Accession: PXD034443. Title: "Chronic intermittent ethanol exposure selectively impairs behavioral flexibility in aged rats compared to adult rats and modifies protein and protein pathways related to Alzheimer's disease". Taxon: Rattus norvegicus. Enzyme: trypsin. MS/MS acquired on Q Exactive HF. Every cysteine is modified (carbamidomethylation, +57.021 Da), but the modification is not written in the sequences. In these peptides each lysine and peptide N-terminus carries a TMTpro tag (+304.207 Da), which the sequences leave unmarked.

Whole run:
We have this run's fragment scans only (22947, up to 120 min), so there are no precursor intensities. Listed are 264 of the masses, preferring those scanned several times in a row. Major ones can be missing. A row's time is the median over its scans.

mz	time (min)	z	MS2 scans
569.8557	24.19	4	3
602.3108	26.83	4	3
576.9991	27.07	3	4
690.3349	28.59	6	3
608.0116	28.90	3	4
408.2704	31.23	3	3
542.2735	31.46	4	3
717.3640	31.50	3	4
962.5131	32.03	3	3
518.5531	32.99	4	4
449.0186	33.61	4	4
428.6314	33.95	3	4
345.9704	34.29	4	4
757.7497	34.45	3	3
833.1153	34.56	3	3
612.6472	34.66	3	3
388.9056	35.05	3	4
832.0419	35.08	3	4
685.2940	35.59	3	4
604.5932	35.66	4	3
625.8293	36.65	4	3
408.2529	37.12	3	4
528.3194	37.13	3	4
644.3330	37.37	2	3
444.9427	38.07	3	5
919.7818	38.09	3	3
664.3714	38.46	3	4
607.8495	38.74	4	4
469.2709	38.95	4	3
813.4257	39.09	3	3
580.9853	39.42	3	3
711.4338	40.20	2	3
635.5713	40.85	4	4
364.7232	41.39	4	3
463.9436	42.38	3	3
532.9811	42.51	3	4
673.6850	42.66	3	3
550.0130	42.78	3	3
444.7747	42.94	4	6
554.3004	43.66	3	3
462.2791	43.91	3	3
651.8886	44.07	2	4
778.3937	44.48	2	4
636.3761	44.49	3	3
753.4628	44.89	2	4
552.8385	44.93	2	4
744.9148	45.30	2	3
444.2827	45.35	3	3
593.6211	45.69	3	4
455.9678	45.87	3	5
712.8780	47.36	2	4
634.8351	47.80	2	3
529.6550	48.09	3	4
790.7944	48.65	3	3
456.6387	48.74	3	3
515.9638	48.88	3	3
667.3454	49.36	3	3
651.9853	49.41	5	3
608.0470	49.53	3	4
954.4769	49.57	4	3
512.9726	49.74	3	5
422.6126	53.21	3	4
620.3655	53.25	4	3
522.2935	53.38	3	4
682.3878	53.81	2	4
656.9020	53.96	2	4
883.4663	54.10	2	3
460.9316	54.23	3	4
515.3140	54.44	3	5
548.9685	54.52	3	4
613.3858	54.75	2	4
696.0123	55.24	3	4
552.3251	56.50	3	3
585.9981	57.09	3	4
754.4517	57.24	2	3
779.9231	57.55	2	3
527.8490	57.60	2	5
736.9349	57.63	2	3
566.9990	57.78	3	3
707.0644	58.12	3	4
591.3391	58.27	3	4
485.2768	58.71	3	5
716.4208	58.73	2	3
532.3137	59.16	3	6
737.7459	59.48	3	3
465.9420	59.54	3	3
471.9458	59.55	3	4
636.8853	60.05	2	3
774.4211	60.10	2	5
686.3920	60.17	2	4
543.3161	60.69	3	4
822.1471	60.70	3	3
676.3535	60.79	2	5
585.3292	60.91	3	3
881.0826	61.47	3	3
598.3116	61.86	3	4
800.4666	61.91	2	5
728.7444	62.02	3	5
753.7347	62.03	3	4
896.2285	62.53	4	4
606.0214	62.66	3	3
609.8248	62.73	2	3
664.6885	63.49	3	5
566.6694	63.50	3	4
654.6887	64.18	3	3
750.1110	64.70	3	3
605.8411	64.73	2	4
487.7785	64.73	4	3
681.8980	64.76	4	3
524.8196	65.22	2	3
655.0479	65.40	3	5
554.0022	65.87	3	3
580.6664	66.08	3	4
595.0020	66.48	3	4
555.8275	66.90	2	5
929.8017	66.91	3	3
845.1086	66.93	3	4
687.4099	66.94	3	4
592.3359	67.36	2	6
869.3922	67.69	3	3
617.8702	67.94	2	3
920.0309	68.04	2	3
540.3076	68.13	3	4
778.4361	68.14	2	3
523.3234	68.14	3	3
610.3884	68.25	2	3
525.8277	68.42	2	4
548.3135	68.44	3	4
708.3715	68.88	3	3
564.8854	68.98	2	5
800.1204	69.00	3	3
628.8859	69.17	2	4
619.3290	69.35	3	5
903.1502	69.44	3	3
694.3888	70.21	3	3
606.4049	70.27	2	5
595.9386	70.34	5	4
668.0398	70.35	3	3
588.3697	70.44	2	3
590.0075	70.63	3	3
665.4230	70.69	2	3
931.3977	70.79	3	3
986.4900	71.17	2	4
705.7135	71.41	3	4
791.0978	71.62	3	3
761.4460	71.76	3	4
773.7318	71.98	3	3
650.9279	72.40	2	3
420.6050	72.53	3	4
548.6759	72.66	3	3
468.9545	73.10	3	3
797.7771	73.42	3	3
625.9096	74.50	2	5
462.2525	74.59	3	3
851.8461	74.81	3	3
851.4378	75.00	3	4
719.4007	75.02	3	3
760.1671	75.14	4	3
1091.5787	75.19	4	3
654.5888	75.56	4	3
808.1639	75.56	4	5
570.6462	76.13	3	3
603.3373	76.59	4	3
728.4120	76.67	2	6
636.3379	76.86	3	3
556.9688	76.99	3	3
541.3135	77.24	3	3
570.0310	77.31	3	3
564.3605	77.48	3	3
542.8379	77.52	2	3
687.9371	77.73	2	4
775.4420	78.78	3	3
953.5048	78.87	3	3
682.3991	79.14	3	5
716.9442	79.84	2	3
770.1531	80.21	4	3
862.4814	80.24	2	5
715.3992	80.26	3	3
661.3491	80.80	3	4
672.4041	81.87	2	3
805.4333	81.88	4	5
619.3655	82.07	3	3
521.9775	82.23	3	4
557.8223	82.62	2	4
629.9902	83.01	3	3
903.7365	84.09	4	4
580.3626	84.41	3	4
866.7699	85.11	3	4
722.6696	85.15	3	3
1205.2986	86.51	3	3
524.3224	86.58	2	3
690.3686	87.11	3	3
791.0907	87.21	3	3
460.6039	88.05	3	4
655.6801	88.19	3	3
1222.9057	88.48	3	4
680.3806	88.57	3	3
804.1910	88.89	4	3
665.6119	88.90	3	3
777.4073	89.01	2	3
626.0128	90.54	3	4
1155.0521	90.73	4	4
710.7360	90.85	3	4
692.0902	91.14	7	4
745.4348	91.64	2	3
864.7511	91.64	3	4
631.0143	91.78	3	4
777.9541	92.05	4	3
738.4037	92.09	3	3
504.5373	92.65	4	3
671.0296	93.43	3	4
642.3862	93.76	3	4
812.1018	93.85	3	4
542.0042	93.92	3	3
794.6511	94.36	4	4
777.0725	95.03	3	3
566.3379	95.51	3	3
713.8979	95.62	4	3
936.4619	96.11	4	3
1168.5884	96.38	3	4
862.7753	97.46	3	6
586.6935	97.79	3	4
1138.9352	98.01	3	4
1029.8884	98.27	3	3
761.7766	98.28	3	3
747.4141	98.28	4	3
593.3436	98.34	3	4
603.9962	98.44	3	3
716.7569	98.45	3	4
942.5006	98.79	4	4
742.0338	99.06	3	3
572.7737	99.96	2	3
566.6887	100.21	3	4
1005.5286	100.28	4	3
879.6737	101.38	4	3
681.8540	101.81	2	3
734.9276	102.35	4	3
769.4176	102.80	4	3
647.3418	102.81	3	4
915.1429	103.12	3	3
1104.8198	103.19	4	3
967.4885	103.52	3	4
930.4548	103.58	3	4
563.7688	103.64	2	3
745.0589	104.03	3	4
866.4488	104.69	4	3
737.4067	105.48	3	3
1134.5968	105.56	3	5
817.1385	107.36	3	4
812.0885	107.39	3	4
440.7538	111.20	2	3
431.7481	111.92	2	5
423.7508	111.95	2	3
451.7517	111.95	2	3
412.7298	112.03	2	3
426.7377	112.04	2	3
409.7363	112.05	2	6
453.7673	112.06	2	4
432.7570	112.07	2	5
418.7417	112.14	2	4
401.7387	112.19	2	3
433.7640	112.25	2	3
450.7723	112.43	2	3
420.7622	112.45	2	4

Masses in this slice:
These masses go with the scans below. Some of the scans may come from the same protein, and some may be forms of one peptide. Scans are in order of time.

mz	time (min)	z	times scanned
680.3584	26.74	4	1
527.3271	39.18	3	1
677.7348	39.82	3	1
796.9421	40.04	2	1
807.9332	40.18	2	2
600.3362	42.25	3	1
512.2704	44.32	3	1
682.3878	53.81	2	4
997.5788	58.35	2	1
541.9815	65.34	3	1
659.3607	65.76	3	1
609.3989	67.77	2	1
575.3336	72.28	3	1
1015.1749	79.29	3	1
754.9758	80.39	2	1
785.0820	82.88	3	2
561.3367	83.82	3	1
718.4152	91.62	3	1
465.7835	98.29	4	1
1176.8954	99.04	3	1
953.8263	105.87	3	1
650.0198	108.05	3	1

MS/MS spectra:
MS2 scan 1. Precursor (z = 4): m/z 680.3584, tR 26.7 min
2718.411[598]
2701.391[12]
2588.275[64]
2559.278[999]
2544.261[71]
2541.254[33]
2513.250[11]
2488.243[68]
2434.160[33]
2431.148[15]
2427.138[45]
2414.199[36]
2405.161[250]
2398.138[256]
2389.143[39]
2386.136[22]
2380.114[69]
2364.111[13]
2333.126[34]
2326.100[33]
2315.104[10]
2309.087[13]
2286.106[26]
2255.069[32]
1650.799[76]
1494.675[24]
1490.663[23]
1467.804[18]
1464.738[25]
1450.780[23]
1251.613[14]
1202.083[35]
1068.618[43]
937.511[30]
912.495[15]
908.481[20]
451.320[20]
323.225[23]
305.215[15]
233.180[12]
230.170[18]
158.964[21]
Matched peaks:
- 305.215: tag ion
- 451.320: y1
- 937.511: y5
- 1068.618: b4
- 1251.613: y8
- 1450.780: b8-NH3
- 1464.738: y10
- 1467.804: b8
- 1650.799: y12
- 2718.411: precursor
Best candidate: SEKDGEGRPGCPTCQK
Reliability: high
Other possibilities: none in contention
Source protein: WD repeat-containing protein 81 (Wdr81, D4A929)

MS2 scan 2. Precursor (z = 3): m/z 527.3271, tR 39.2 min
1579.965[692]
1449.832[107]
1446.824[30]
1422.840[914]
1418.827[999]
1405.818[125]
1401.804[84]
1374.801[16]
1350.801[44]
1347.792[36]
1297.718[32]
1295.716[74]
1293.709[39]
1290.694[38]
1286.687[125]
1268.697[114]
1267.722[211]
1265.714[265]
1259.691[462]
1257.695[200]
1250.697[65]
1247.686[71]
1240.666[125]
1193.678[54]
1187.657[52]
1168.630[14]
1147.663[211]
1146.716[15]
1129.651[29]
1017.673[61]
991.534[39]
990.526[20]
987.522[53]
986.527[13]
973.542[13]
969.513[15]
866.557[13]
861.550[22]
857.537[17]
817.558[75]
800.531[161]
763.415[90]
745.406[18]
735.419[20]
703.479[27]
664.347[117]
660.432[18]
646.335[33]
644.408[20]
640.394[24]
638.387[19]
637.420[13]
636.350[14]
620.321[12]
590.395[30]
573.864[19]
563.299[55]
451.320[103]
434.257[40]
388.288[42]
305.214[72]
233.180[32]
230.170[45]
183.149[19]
Matched peaks:
- 305.214: tag ion
- 434.257: b1
- 451.320: y1
- 563.299: b2
- 573.864: y7²⁺
- 590.395: y2-NH3
- 636.350: a3
- 646.335: b3-H2O
- 664.347: b3
- 703.479: y3-NH3
- 735.419: a4
- 745.406: b4-H2O
- 763.415: b4
- 800.531: y4-NH3
- 817.558: y4
- 1017.673: y6
- 1129.651: b7
- 1146.716: y7
- 1579.965: precursor
Best candidate: EETVPLRK
Reliability: high
Other possibilities: none in contention
Source protein: Proteasome subunit beta type-1 (Psmb1, P18421)

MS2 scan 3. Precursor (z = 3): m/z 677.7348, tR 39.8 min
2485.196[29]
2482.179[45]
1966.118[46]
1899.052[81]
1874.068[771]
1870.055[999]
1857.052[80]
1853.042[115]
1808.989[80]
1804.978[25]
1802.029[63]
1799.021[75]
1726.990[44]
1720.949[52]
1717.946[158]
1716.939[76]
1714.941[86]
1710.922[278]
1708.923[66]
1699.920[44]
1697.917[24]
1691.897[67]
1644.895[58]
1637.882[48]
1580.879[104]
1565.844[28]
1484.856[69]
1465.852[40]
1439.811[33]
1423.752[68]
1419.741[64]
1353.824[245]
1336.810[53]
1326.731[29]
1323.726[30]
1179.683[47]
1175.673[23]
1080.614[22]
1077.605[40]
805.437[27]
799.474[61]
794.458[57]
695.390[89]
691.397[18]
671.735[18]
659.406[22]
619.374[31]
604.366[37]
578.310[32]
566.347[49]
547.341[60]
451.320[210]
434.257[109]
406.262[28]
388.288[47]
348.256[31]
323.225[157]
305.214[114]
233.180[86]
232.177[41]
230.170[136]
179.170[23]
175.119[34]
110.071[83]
Matched peaks:
- 305.214: tag ion
- 406.262: a1
- 434.257: b1
- 451.320: y1
- 547.341: b2
- 566.347: y2
- 604.366: b3
- 619.374: b6²⁺
- 671.735: precursor-H2O³⁺
- 691.397: b4
- 695.390: y3
- 794.458: y4
- 799.474: y9²⁺
- 805.437: b5
- 1336.810: b7
- 1465.852: b8
- 1484.856: y8
- 1580.879: b9
Best candidate: EIGSNKVEDK
Reliability: very high
Other possibilities: none in contention
Source protein: ADAM metallopeptidase with thrombospondin type 1, motif 3 (Adamts3, D4AD55)

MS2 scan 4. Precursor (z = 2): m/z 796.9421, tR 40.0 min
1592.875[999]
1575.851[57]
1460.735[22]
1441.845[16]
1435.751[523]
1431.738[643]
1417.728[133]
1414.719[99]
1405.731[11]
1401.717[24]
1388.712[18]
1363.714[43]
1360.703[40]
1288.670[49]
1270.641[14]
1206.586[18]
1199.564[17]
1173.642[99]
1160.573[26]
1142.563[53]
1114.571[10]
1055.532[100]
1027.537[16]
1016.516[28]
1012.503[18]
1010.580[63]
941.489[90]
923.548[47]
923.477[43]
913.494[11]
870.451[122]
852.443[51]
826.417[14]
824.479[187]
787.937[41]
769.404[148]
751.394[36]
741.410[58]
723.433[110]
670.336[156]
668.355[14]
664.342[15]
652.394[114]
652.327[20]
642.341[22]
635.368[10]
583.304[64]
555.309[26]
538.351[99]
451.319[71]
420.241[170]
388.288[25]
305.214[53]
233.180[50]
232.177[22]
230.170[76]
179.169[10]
Matched peaks:
- 305.214: tag ion
- 420.241: b1
- 451.319: y1
- 538.351: y2
- 555.309: a2
- 583.304: b2
- 635.368: y3-NH3
- 642.341: a3
- 652.327: b3-H2O
- 652.394: y3
- 670.336: b3
- 723.433: y4
- 741.410: a4
- 751.394: b4-H2O
- 769.404: b4
- 787.937: precursor-H2O²⁺
- 824.479: y5
- 852.443: b5-H2O
- 870.451: b5
- 913.494: a6
- 923.477: b6-H2O
- 923.548: y6
- 941.489: b6
- 1010.580: y7
- 1027.537: a7
- 1055.532: b7
- 1114.571: a8
- 1142.563: b8
- 1173.642: y8
- 1592.875: precursor
Best candidate: DYSVTANSK
Reliability: very high
Other possibilities: none in contention
Source protein: L-lactate dehydrogenase A chain (Ldha, P04642) (or a close relative)

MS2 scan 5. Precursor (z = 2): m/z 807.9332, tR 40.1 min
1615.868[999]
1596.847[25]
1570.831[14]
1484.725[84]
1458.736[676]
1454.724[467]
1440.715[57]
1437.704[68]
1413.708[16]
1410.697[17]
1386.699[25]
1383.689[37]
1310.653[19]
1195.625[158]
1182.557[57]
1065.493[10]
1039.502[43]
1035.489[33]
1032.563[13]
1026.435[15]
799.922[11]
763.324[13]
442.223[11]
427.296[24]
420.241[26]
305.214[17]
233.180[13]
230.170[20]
Matched peaks: nothing assigned
Best candidate: unassigned

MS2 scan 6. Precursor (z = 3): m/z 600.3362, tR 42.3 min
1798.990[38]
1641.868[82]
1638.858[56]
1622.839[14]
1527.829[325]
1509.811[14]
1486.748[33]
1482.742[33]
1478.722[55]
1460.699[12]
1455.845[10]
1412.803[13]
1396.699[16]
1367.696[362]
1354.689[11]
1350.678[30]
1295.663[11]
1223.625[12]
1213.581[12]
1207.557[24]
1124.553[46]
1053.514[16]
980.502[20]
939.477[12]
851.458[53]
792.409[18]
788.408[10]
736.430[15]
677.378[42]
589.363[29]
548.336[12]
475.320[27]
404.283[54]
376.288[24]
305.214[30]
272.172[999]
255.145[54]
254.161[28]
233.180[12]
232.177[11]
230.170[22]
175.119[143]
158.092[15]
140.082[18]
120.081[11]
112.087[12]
Matched peaks:
- 112.087: R-NH3 immonium
- 120.081: F immonium
- 158.092: y1-NH3
- 175.119: y1
- 254.161: y2-H2O
- 255.145: y2-NH3
- 272.172: y2
- 305.214: tag ion
- 376.288: a1
- 404.283: b1
- 475.320: b2
- 548.336: internal KD
- 589.363: b3
- 677.378: internal DEK
- 736.430: b4
- 792.409: internal DEKD
- 851.458: b5
- 980.502: b6
- 1412.803: b7
- 1509.811: b8-H2O
- 1527.829: b8
- 1798.990: precursor
Best candidate: VANFDEKDPR
Reliability: very high
Other possibilities: none in contention
Source protein: Rab GDP dissociation inhibitor beta (Gdi2, P50399)

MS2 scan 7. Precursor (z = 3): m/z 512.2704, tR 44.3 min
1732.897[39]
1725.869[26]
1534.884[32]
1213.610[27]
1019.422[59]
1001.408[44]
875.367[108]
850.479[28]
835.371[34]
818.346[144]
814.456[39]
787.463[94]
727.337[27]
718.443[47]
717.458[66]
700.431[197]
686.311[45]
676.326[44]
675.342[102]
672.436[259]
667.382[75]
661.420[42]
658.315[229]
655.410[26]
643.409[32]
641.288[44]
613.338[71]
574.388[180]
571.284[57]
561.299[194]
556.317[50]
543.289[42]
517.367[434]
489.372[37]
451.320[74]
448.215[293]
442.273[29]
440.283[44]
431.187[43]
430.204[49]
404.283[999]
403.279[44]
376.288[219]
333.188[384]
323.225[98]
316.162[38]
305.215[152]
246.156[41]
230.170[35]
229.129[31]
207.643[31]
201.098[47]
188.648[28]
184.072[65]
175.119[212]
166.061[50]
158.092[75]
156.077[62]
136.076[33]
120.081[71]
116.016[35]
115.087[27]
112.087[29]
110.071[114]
Matched peaks:
- 112.087: R-NH3 immonium
- 158.092: y1-NH3
- 166.061: internal GS(-h2o)G-H2O
- 175.119: y1
- 184.072: internal GS(-h2o)G
- 229.129: y2-NH3
- 246.156: y2
- 305.215: tag ion
- 316.162: y3-NH3
- 333.188: y3
- 376.288: a1
- 404.283: b1
- 430.204: y4-H2O
- 431.187: y4-NH3
- 448.215: y4
- 489.372: a2
- 517.367: b2
- 543.289: y5-H2O
- 561.299: y5
- 574.388: b3
- 643.409: b4
- 658.315: y6-NH3
- 672.436: a5
- 675.342: y6
- 700.431: b5
- 818.346: y7-NH3
- 835.371: y7
- 875.367: y8-NH3
- 1001.408: y10-NH3
Best candidate: VIGS(-h2o)GCNLDSAR
Reliability: moderate
Other possibilities: none in contention
Source protein: L-lactate dehydrogenase A chain (Ldha, P04642) (or a close relative), if the peptide is right

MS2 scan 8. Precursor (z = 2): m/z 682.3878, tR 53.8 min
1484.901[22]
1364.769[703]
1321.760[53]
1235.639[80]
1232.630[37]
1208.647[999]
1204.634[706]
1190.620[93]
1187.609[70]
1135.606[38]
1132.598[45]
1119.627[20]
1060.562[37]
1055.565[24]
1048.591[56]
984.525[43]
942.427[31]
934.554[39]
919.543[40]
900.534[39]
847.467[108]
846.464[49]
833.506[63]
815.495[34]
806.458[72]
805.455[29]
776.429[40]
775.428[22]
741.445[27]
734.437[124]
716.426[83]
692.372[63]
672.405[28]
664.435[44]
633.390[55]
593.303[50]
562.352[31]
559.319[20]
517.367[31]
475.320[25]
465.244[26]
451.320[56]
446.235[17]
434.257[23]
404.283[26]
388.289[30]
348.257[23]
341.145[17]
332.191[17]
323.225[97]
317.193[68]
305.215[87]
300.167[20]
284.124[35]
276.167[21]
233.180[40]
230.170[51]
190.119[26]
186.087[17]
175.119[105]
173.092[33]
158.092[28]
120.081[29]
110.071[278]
Matched peaks:
- 158.092: y1-NH3
- 175.119: y1
- 300.167: y3-NH3
- 305.215: tag ion
- 317.193: y3
- 446.235: y4
- 465.244: b1
- 559.319: y5
- 593.303: b2
- 672.405: y6
- 692.372: b3
- 805.455: b4
- 900.534: b5-H2O
Best candidate: CQVLLEAAR
Reliability: high
Other possibilities: none in contention
Source protein: 4-trimethylaminobutyraldehyde dehydrogenase (Aldh9a1, Q9JLJ3)

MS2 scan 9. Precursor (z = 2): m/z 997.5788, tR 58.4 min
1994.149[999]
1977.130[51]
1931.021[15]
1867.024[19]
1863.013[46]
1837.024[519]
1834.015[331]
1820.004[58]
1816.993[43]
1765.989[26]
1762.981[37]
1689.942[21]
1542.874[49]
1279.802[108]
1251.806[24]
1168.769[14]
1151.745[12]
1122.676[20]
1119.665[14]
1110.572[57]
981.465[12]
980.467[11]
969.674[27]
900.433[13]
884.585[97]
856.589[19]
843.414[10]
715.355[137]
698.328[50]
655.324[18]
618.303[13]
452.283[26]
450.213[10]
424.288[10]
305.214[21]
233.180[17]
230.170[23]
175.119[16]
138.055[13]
Matched peaks:
- 175.119: y1
- 305.214: tag ion
- 424.288: a1
- 450.213: y4
- 452.283: b1
- 618.303: y6
- 698.328: y7-NH3
- 715.355: y7
- 843.414: y8
- 856.589: a2
- 884.585: b2
- 900.433: y9
- 969.674: a3
- 980.467: y10-NH3
- 981.465: y10-NH3 M+1
- 1110.572: y11
- 1151.745: b5
- 1251.806: a6
- 1279.802: b6
- 1542.874: y12
- 1994.149: precursor
Best candidate: FKLPGQPPASMGR
Reliability: very high
Other possibilities: none in contention
Source protein: Rab GDP dissociation inhibitor beta (Gdi2, P50399)

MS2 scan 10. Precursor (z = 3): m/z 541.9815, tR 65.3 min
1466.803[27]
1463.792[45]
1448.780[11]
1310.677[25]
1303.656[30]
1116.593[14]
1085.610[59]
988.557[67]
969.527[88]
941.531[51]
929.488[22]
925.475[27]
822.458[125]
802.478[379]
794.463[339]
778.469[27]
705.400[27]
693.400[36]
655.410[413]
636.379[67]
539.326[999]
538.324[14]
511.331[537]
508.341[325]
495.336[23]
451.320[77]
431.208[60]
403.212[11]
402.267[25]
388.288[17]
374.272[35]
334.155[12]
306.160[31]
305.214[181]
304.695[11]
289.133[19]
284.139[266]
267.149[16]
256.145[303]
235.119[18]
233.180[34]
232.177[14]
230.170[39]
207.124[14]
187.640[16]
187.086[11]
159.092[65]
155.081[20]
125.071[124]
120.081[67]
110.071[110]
Matched peaks:
- 110.071: H immonium
- 120.081: F immonium
- 159.092: W immonium
- 207.124: internal HP-CO
- 235.119: internal HP
- 256.145: internal PW-CO
- 284.139: internal PW
- 305.214: tag ion
- 306.160: internal WF-CO
- 334.155: internal WF
- 374.272: a1
- 402.267: b1
- 431.208: internal PWF
- 451.320: y1
- 508.341: y2
- 511.331: a2
- 539.326: b2
- 636.379: b3
- 655.410: y3
- 794.463: a4
- 802.478: y4
- 822.458: b4
- 941.531: a5
- 969.527: b5
- 988.557: y5
- 1085.610: y6
- 1116.593: b6
Best candidate: PHPWFFGK
Reliability: very high
Other possibilities: none in contention
Source protein: Growth factor receptor-bound protein 2 (Grb2, P62994)

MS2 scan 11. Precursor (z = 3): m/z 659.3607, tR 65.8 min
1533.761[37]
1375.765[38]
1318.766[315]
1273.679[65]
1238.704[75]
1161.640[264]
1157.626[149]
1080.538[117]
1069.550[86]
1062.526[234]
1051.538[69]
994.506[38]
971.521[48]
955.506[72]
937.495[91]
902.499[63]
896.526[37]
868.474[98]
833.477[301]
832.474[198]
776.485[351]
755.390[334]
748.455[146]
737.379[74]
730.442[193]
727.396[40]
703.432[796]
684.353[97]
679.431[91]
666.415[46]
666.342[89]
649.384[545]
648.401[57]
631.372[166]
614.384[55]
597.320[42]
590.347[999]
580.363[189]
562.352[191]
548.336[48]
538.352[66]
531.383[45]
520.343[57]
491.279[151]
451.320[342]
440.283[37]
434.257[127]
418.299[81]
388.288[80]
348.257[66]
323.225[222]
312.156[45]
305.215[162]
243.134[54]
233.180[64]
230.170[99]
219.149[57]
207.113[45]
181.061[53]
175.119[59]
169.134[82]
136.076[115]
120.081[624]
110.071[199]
Matched peaks:
- 136.076: Y immonium
- 305.215: tag ion
- 434.257: b1
- 451.320: y1
- 562.352: y2-H2O
- 580.363: y2
- 597.320: b2
- 666.342: b3-H2O
- 679.431: y3
- 684.353: b3
- 727.396: a4
- 737.379: b4-H2O
- 755.390: b4
- 776.485: y4
- 868.474: b5
- 937.495: b6-H2O
- 955.506: b6
- 1051.538: b7-H2O
- 1069.550: b7
Best candidate: EYSALSNMPVEK
Reliability: very high
Other possibilities: none in contention
Source protein: Glutamyl aminopeptidase (Enpep, P50123)

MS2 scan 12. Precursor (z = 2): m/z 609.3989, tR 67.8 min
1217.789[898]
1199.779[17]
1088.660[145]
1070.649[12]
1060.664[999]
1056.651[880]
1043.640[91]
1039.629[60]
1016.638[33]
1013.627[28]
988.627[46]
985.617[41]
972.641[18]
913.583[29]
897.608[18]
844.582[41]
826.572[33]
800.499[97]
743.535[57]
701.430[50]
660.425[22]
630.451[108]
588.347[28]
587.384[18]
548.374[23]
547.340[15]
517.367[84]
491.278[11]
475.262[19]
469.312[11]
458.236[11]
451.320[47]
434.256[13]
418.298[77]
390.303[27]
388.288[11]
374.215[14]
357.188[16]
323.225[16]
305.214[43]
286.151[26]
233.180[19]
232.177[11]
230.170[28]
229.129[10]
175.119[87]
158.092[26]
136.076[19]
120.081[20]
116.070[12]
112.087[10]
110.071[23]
Matched peaks:
- 112.087: R-NH3 immonium
- 158.092: y1-NH3
- 175.119: y1
- 229.129: y2-NH3
- 286.151: y3-NH3
- 305.214: tag ion
- 357.188: y4-NH3
- 374.215: y4
- 390.303: a1
- 418.298: b1
- 458.236: y5-NH3
- 475.262: y5
- 517.367: b2
- 588.347: y6
- 630.451: b3
- 701.430: y7
- 743.535: b4
- 800.499: y8
- 826.572: b5-H2O
- 844.582: b5
- 897.608: b6-H2O
- 972.641: b7
- 1217.789: precursor
Best candidate: LVIITAGAR
Reliability: very high
Other possibilities: none in contention
Source protein: L-lactate dehydrogenase A chain (Ldha, P04642) (or a close relative)

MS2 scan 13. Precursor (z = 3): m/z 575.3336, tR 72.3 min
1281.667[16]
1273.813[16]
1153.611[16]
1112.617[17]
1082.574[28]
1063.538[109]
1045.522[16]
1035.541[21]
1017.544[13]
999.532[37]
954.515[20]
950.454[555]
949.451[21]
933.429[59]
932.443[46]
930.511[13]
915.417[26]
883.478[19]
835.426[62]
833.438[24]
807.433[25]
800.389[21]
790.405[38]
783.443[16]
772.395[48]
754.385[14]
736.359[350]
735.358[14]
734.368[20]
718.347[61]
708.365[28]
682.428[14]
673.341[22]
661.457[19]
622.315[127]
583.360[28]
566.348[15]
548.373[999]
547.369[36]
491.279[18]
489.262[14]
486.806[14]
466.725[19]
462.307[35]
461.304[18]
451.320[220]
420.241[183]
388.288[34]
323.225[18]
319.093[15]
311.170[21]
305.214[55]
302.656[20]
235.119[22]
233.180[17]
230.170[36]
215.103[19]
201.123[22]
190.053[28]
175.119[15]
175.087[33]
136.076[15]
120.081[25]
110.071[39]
Matched peaks:
- 215.103: internal VD
- 305.214: tag ion
- 420.241: b1
- 451.320: y1
- 548.373: y2
- 622.315: b2
- 661.457: y3
- 708.365: a3
- 718.347: b3-H2O
- 736.359: b3
- 807.433: a4
- 835.426: b4
- 932.443: b5-H2O
- 933.429: b5-NH3
- 950.454: b5
- 1035.541: a6
- 1045.522: b6-H2O
- 1063.538: b6
Best candidate: DW(ox)NVDLIPK
Reliability: high
Other possibilities: none in contention
Source protein: Rab GDP dissociation inhibitor beta (Gdi2, P50399) (or a close relative)

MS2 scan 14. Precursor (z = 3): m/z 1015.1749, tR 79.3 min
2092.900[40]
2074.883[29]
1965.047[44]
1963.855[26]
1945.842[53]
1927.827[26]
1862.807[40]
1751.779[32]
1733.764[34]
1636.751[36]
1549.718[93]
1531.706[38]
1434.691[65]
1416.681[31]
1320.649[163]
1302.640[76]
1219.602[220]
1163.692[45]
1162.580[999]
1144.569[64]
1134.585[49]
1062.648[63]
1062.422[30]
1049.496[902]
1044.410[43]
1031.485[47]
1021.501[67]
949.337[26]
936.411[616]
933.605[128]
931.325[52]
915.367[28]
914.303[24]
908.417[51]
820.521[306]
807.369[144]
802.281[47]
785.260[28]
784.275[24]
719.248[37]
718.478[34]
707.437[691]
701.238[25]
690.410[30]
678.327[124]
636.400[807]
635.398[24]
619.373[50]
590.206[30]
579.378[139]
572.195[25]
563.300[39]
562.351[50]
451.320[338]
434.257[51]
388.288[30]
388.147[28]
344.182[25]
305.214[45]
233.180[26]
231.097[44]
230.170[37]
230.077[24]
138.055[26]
Matched peaks:
- 230.077: internal ND
- 231.097: internal ET
- 305.214: tag ion
- 344.182: internal TEL
- 388.147: internal GTND
- 434.257: b1
- 451.320: y1
- 562.351: y2-NH3
- 563.300: b2
- 579.378: y2
- 619.373: y3-NH3
- 636.400: y3
- 678.327: b3
- 690.410: y4-NH3
- 707.437: y4
- 807.369: b4
- 820.521: y5
- 908.417: a5
- 933.605: y6
- 936.411: b5
- 1021.501: a6
- 1031.485: b6-H2O
- 1049.496: b6
- 1062.648: y7
- 1134.585: a7
- 1144.569: b7-H2O
- 1162.580: b7
- 1163.692: y8
- 1219.602: b8
- 1302.640: b9-H2O
- 1320.649: b9
- 1416.681: b10-H2O
- 1434.691: b10
- 1531.706: b11-H2O
- 1549.718: b11
- 1636.751: b12
- 1733.764: b13-H2O
- 1751.779: b13
- 1862.807: b14-H2O
- 1963.855: b15-H2O
- 2092.900: b16-H2O
Best candidate: EEDEELLGTNDSDETELLAGQK
Reliability: very high
Other possibilities: none in contention
Source protein: Protein YIPF1 (Yipf1, Q6P6G5)

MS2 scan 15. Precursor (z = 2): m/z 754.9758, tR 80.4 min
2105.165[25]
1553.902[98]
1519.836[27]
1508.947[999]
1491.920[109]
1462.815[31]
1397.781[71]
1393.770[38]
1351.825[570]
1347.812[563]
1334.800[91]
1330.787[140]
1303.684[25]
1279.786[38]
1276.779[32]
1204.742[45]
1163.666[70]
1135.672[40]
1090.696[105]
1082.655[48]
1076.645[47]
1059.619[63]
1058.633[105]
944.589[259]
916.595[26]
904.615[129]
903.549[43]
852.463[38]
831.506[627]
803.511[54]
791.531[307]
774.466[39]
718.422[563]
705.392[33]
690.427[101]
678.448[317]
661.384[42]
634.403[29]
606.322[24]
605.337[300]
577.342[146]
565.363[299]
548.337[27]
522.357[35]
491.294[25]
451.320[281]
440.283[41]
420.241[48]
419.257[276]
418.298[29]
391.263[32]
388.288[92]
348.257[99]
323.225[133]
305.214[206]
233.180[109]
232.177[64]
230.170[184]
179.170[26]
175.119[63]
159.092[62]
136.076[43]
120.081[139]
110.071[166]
Matched peaks:
- 159.092: W immonium
- 305.214: tag ion
- 391.263: a1
- 419.257: b1
- 451.320: y1
- 548.337: y2-NH3
- 565.363: y2
- 577.342: a2
- 605.337: b2
- 678.448: y3
- 690.427: a3
- 718.422: b3
- 791.531: y4
- 803.511: a4
- 831.506: b4
- 904.615: y5
- 916.595: a5
- 944.589: b5
- 1058.633: b6
- 1090.696: y6
- 1508.947: precursor
Best candidate: NWLLLNK
Reliability: very high
Other possibilities: none in contention
Source protein: ubiquitinyl hydrolase 1 (Usp32, A0ABK0LXJ2)

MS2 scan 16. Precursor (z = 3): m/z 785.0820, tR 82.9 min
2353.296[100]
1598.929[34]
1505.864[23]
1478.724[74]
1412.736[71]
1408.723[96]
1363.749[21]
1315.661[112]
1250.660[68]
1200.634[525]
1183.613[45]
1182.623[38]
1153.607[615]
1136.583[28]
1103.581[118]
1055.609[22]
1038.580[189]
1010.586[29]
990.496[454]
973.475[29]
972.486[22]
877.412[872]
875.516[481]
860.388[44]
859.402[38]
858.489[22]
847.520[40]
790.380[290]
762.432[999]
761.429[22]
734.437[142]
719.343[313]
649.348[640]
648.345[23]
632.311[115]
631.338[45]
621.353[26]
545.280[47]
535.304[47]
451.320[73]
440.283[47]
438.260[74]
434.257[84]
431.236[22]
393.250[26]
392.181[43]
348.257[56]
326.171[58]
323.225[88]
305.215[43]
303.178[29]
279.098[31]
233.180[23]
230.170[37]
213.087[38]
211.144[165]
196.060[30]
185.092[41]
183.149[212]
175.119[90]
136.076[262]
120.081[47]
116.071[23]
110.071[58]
Matched peaks:
- 136.076: Y immonium
- 175.119: y1
- 183.149: internal PL-CO
- 185.092: internal DP-CO
- 211.144: internal PL
- 213.087: internal DP
- 279.098: internal YD
- 303.178: y2
- 305.215: tag ion
- 326.171: internal DPL
- 392.181: internal LYD
- 431.236: y3
- 434.257: b1
- 535.304: b2
- 545.280: y4
- 621.353: a3
- 631.338: b3-H2O
- 632.311: y5
- 649.348: b3
- 719.343: y6
- 734.437: a4
- 762.432: b4
- 790.380: y7
- 847.520: a5
- 858.489: b5-NH3
- 859.402: y8-H2O
- 860.388: y8-NH3
- 875.516: b5
- 877.412: y8
- 972.486: y9-H2O
- 973.475: y9-NH3
- 990.496: y9
- 1010.586: a6
- 1038.580: b6
- 1103.581: y10
- 1136.583: b7-NH3
- 1153.607: b7
- 1182.623: y11-H2O
- 1183.613: y11-NH3
- 1200.634: y11
- 1250.660: b8
- 1315.661: y12
- 1363.749: b9
- 1478.724: y13
Best candidate: ETNLLYDPLLSASSNQQR
Reliability: very high
Other possibilities: none in contention
Source protein: Glutamyl aminopeptidase (Enpep, P50123)

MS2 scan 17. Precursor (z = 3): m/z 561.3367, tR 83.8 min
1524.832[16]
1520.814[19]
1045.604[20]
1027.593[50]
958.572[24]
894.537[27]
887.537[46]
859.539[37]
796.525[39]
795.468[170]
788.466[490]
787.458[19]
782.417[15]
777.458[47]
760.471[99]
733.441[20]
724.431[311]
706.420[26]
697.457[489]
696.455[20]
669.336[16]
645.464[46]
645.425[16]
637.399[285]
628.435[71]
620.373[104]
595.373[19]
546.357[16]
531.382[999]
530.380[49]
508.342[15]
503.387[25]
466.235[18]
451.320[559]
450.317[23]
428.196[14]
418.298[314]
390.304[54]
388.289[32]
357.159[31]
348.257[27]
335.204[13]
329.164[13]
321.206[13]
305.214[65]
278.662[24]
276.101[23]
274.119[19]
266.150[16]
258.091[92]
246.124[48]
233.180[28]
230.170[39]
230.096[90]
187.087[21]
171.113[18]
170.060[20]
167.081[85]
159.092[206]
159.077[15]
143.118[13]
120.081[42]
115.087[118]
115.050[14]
Matched peaks:
- 143.118: internal VA-CO
- 159.077: internal AS
- 159.092: W immonium
- 171.113: internal VA
- 230.096: internal PC-CO
- 246.124: internal SW-CO
- 258.091: internal PC
- 274.119: internal SW
- 305.214: tag ion
- 357.159: internal PCV
- 390.304: a1
- 418.298: b1
- 428.196: internal PCVA
- 451.320: y1
- 503.387: a2
- 531.382: b2
- 620.373: y2-NH3
- 628.435: b3
- 637.399: y2
- 706.420: y3-H2O
- 724.431: y3
- 760.471: a4
- 777.458: y4-H2O
- 788.466: b4
- 795.468: y4
- 859.539: a5
- 887.537: b5
- 894.537: y5
- 958.572: b6
- 1027.593: b7-H2O
- 1045.604: b7
Best candidate: ILPCVASWK
Reliability: very high
Other possibilities: none in contention
Source protein: NAD(+) hydrolase SARM1 (Sarm1, D3ZUM2)

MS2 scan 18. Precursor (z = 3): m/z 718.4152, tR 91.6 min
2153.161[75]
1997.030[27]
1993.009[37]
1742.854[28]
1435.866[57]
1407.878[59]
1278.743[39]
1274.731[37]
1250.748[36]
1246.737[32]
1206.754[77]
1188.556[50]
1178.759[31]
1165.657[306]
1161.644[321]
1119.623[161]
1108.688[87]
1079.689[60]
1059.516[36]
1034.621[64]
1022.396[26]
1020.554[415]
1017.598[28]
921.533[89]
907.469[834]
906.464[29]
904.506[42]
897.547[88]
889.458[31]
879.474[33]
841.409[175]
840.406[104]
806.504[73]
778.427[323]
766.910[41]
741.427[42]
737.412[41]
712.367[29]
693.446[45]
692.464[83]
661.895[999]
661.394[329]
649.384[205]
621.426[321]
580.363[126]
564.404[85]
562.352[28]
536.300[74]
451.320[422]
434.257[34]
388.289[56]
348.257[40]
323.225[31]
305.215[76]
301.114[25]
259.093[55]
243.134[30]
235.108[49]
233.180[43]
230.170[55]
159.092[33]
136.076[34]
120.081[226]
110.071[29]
Matched peaks:
- 243.134: internal LE
- 259.093: internal EE
- 301.114: internal DNA
- 305.215: tag ion
- 451.320: y1
- 536.300: b3
- 564.404: y2
- 621.426: y3
- 649.384: b4
- 692.464: y4
- 778.427: b5
- 806.504: y5
- 879.474: a6
- 889.458: b6-H2O
- 904.506: y6-NH3
- 907.469: b6
- 921.533: y6
- 1017.598: y7-NH3
- 1020.554: b7
- 1034.621: y7
- 1119.623: b8
Best candidate: SGSLEELVLDNAGLK
Reliability: very high
Other possibilities: none in contention
Source protein: Capping protein, Arp2/3 and myosin-I linker protein 3 (Carmil3, Q5XHY1)

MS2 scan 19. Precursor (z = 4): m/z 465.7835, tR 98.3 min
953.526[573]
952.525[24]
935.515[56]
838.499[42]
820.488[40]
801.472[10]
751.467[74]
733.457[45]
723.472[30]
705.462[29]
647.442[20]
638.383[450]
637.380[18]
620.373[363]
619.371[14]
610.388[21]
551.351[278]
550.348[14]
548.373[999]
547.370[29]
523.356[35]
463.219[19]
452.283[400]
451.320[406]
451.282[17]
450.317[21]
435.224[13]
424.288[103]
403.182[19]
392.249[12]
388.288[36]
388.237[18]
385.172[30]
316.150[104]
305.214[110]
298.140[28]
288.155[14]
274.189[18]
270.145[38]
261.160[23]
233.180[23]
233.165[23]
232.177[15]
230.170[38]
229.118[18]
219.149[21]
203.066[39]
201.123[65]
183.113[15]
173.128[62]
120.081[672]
Matched peaks:
- 120.081: F immonium
- 173.128: internal SI-CO
- 183.113: internal SI-H2O
- 201.123: internal SI
- 203.066: internal SD
- 229.118: internal DL
- 233.165: internal LF-CO
- 261.160: internal LF
- 270.145: internal SIS-H2O
- 288.155: internal SIS
- 298.140: internal ISD-H2O
- 305.214: tag ion
- 316.150: internal ISD
- 403.182: internal SISD
- 424.288: a1
- 451.320: y1
- 452.283: b1
- 463.219: internal SDLF
- 523.356: a2
- 548.373: y2
- 551.351: b2
- 610.388: a3
- 620.373: b3-H2O
- 638.383: b3
- 647.442: y3
- 723.472: a4
- 733.457: b4-H2O
- 751.467: b4
- 820.488: b5-H2O
- 838.499: b5
- 935.515: b6-H2O
- 953.526: b6
Best candidate: FVSISDLFVPK
Reliability: very high
Other possibilities: none in contention
Source protein: Rab GDP dissociation inhibitor beta (Gdi2, P50399)

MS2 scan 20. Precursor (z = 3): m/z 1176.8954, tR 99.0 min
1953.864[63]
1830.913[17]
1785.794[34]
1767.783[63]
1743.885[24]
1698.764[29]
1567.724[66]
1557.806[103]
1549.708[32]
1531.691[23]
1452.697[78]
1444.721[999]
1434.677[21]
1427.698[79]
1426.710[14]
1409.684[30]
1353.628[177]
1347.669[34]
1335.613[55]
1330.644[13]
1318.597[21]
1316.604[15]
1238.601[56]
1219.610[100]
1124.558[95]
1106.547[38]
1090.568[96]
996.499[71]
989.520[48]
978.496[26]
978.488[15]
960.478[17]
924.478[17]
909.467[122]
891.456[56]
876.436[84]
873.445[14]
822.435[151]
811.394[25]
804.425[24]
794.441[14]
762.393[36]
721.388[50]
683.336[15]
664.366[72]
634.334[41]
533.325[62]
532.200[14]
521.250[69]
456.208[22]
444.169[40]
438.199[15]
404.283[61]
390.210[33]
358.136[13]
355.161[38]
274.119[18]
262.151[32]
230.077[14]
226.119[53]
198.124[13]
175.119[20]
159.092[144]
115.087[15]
Matched peaks:
- 159.092: W immonium
- 175.119: y1
- 198.124: internal PQ-CO
- 226.119: internal PQ
- 230.077: internal ND
- 262.151: y2
- 274.119: internal SW
- 355.161: internal PQE
- 358.136: internal QND
- 390.210: y3
- 404.283: b1
- 444.169: internal NDVD
- 456.208: internal PQET
- 521.250: y4
- 533.325: b2
- 634.334: y5
- 664.366: b3
- 683.336: internal PQETLN
- 721.388: b4
- 762.393: y6
- 794.441: a5
- 804.425: b5-H2O
- 822.435: b5
- 876.436: y7
- 891.456: b6-H2O
- 909.467: b6
- 978.488: b7-H2O
- 989.520: y8
- 996.499: b7
- 1090.568: y9
- 1106.547: b8-H2O
- 1124.558: b8
- 1219.610: y10
- 1238.601: b9
- 1330.644: y11-NH3
- 1335.613: b10-H2O
- 1347.669: y11
- 1353.628: b10
- 1426.710: y12-H2O
- 1427.698: y12-NH3
- 1434.677: b11-H2O
- 1444.721: y12
- 1452.697: b11
- 1549.708: b12-H2O
- 1557.806: y13
- 1567.724: b12
- 1698.764: b13
- 1743.885: y14
- 1767.783: b14-H2O
- 1785.794: b14
- 1830.913: y15
- 1953.864: b15-H2O
Best candidate: VEMGTSSQNDVDMSWIPQETLNQIMQSR
Reliability: very high
Other possibilities: none in contention
Source protein: Translocon-associated protein subunit alpha (Ssr1, A0A0G2K075)

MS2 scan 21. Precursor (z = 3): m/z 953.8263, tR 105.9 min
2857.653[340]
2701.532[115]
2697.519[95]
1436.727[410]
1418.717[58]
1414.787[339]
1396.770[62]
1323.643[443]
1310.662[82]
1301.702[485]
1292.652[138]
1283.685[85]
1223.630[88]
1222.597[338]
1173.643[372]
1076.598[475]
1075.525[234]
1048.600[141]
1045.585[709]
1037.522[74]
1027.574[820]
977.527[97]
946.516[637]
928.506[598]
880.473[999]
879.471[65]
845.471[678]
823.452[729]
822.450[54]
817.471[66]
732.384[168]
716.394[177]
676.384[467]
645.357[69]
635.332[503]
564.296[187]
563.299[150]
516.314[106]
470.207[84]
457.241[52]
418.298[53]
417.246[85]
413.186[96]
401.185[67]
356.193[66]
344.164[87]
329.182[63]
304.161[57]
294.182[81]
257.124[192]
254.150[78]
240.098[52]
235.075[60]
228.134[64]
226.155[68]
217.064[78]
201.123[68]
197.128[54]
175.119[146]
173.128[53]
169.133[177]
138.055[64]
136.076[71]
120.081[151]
Matched peaks:
- 120.081: F immonium
- 175.119: y1
- 254.150: internal GPV
- 304.161: y2
- 344.164: internal PVM(ox)
- 401.185: internal GPVM(ox)
- 417.246: y3
- 516.314: y4
- 563.299: b2
- 645.357: y5
- 676.384: b3
- 716.394: y6
- 823.452: b4
- 880.473: b5
- 977.527: b6
- 1048.600: a7
- 1075.525: y9
- 1076.598: b7
- 1222.597: y10
- 1223.630: b8
- 1292.652: b9-H2O
- 1310.662: b9
- 1323.643: y11
- 1418.717: y12-H2O
- 1436.727: y12
Best candidate: EEIFGPVM(ox)SILTFETEAEVLER
Reliability: very high
Other possibilities: none in contention
Source protein: 4-trimethylaminobutyraldehyde dehydrogenase (Aldh9a1, Q9JLJ3)

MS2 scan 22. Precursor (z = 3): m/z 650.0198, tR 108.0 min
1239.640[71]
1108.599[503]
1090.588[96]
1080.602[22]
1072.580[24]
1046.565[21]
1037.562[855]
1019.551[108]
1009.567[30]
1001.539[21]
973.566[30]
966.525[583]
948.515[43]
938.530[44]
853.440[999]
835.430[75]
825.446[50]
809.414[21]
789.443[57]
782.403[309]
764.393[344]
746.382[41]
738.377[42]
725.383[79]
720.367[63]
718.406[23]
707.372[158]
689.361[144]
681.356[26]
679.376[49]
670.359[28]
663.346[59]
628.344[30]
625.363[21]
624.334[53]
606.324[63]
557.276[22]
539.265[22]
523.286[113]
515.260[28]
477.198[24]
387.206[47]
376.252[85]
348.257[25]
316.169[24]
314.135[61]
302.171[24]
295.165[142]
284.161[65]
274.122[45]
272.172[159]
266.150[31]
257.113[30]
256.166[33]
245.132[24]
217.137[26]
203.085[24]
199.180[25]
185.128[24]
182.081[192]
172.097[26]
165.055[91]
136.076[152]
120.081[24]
Matched peaks:
- 136.076: Y immonium
- 182.081: y1
- 185.128: internal AI
- 203.085: internal AM
- 217.137: internal ML-CO
- 245.132: internal ML
- 256.166: internal AIA
- 274.122: internal AAM
- 284.161: internal LST-H2O
- 295.165: y2
- 302.171: internal LST
- 316.169: internal AML
- 348.257: a1
- 376.252: b1
- 387.206: internal IAAM
- 523.286: b2
- 606.324: b3-H2O
- 624.334: b3
- 707.372: b4-H2O
- 718.406: b5-CH4SO
- 725.383: b4
- 764.393: b5-H2O
- 782.403: b5
- 789.443: b6-CH4SO
- 825.446: a6
- 835.430: b6-H2O
- 853.440: b6
- 938.530: a7
- 948.515: b7-H2O
- 966.525: b7
- 973.566: b8-CH4SO
- 1009.567: a8
- 1019.551: b8-H2O
- 1037.562: b8
- 1080.602: a9
- 1090.588: b9-H2O
- 1108.599: b9
- 1239.640: b10
Best candidate: AM(ox)TTGAIAAMLSTILY
Reliability: very high
Other possibilities: none in contention
Source protein: Proteasome subunit beta type-1 (Psmb1, P18421)

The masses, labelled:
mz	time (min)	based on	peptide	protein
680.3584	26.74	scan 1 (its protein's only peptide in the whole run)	SEKDGEGRPGCPTCQK	Wdr81 (rests on one peptide)
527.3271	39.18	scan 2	EETVPLRK	Psmb1
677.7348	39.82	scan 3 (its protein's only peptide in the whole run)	EIGSNKVEDK	Adamts3 (rests on one peptide)
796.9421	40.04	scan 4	DYSVTANSK	Ldha (or a close relative)
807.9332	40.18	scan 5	not assigned	-
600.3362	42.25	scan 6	VANFDEKDPR	Gdi2
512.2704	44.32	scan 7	VIGS(-h2o)GCNLDSAR (uncertain)	Ldha (or a close relative), if the peptide is right
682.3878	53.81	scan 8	CQVLLEAAR	Aldh9a1
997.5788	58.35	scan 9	FKLPGQPPASMGR	Gdi2
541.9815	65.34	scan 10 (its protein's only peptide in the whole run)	PHPWFFGK	Grb2 (rests on one peptide)
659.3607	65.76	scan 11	EYSALSNMPVEK	Enpep
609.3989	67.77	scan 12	LVIITAGAR	Ldha (or a close relative)
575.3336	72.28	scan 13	DW(ox)NVDLIPK	Gdi2 (or a close relative)
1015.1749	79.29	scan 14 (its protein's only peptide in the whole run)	EEDEELLGTNDSDETELLAGQK	Yipf1 (rests on one peptide)
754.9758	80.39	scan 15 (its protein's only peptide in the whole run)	NWLLLNK	Usp32 (rests on one peptide)
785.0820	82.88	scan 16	ETNLLYDPLLSASSNQQR	Enpep
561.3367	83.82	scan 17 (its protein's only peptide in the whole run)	ILPCVASWK	Sarm1 (rests on one peptide)
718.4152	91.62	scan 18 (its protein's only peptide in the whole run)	SGSLEELVLDNAGLK	Carmil3 (rests on one peptide)
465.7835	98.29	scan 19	FVSISDLFVPK	Gdi2
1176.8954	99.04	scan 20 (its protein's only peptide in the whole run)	VEMGTSSQNDVDMSWIPQETLNQIMQSR	Ssr1 (rests on one peptide)
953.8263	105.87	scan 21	EEIFGPVM(ox)SILTFETEAEVLER	Aldh9a1
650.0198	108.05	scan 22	AM(ox)TTGAIAAMLSTILY	Psmb1

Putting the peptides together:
- Scans 2 and 22: 2 peptides of Proteasome subunit beta type-1 (Psmb1, P18421). These scans cover residues 109-124 and 232-239 of its 240 residues.
- Scans 4 and 12: 2 peptides of L-lactate dehydrogenase A chain (Ldha, P04642). These scans cover residues 82-99 of its 332 residues. Each could also come from a close relative. Scan 7 may belong here too.
- Scans 6, 9, 13 and 19: 4 peptides of Rab GDP dissociation inhibitor beta (Gdi2, P50399). These scans cover residues 56-68, 71-79, 147-156 and 380-390 of its 445 residues. 1 of the peptides could also come from a close relative.
- Scans 8 and 21: 2 peptides of 4-trimethylaminobutyraldehyde dehydrogenase (Aldh9a1, Q9JLJ3). These scans cover residues 74-82 and 390-411 of its 494 residues.
- Scans 11 and 16: 2 peptides of Glutamyl aminopeptidase (Enpep, P50123). These scans cover residues 244-255 and 361-378 of its 945 residues.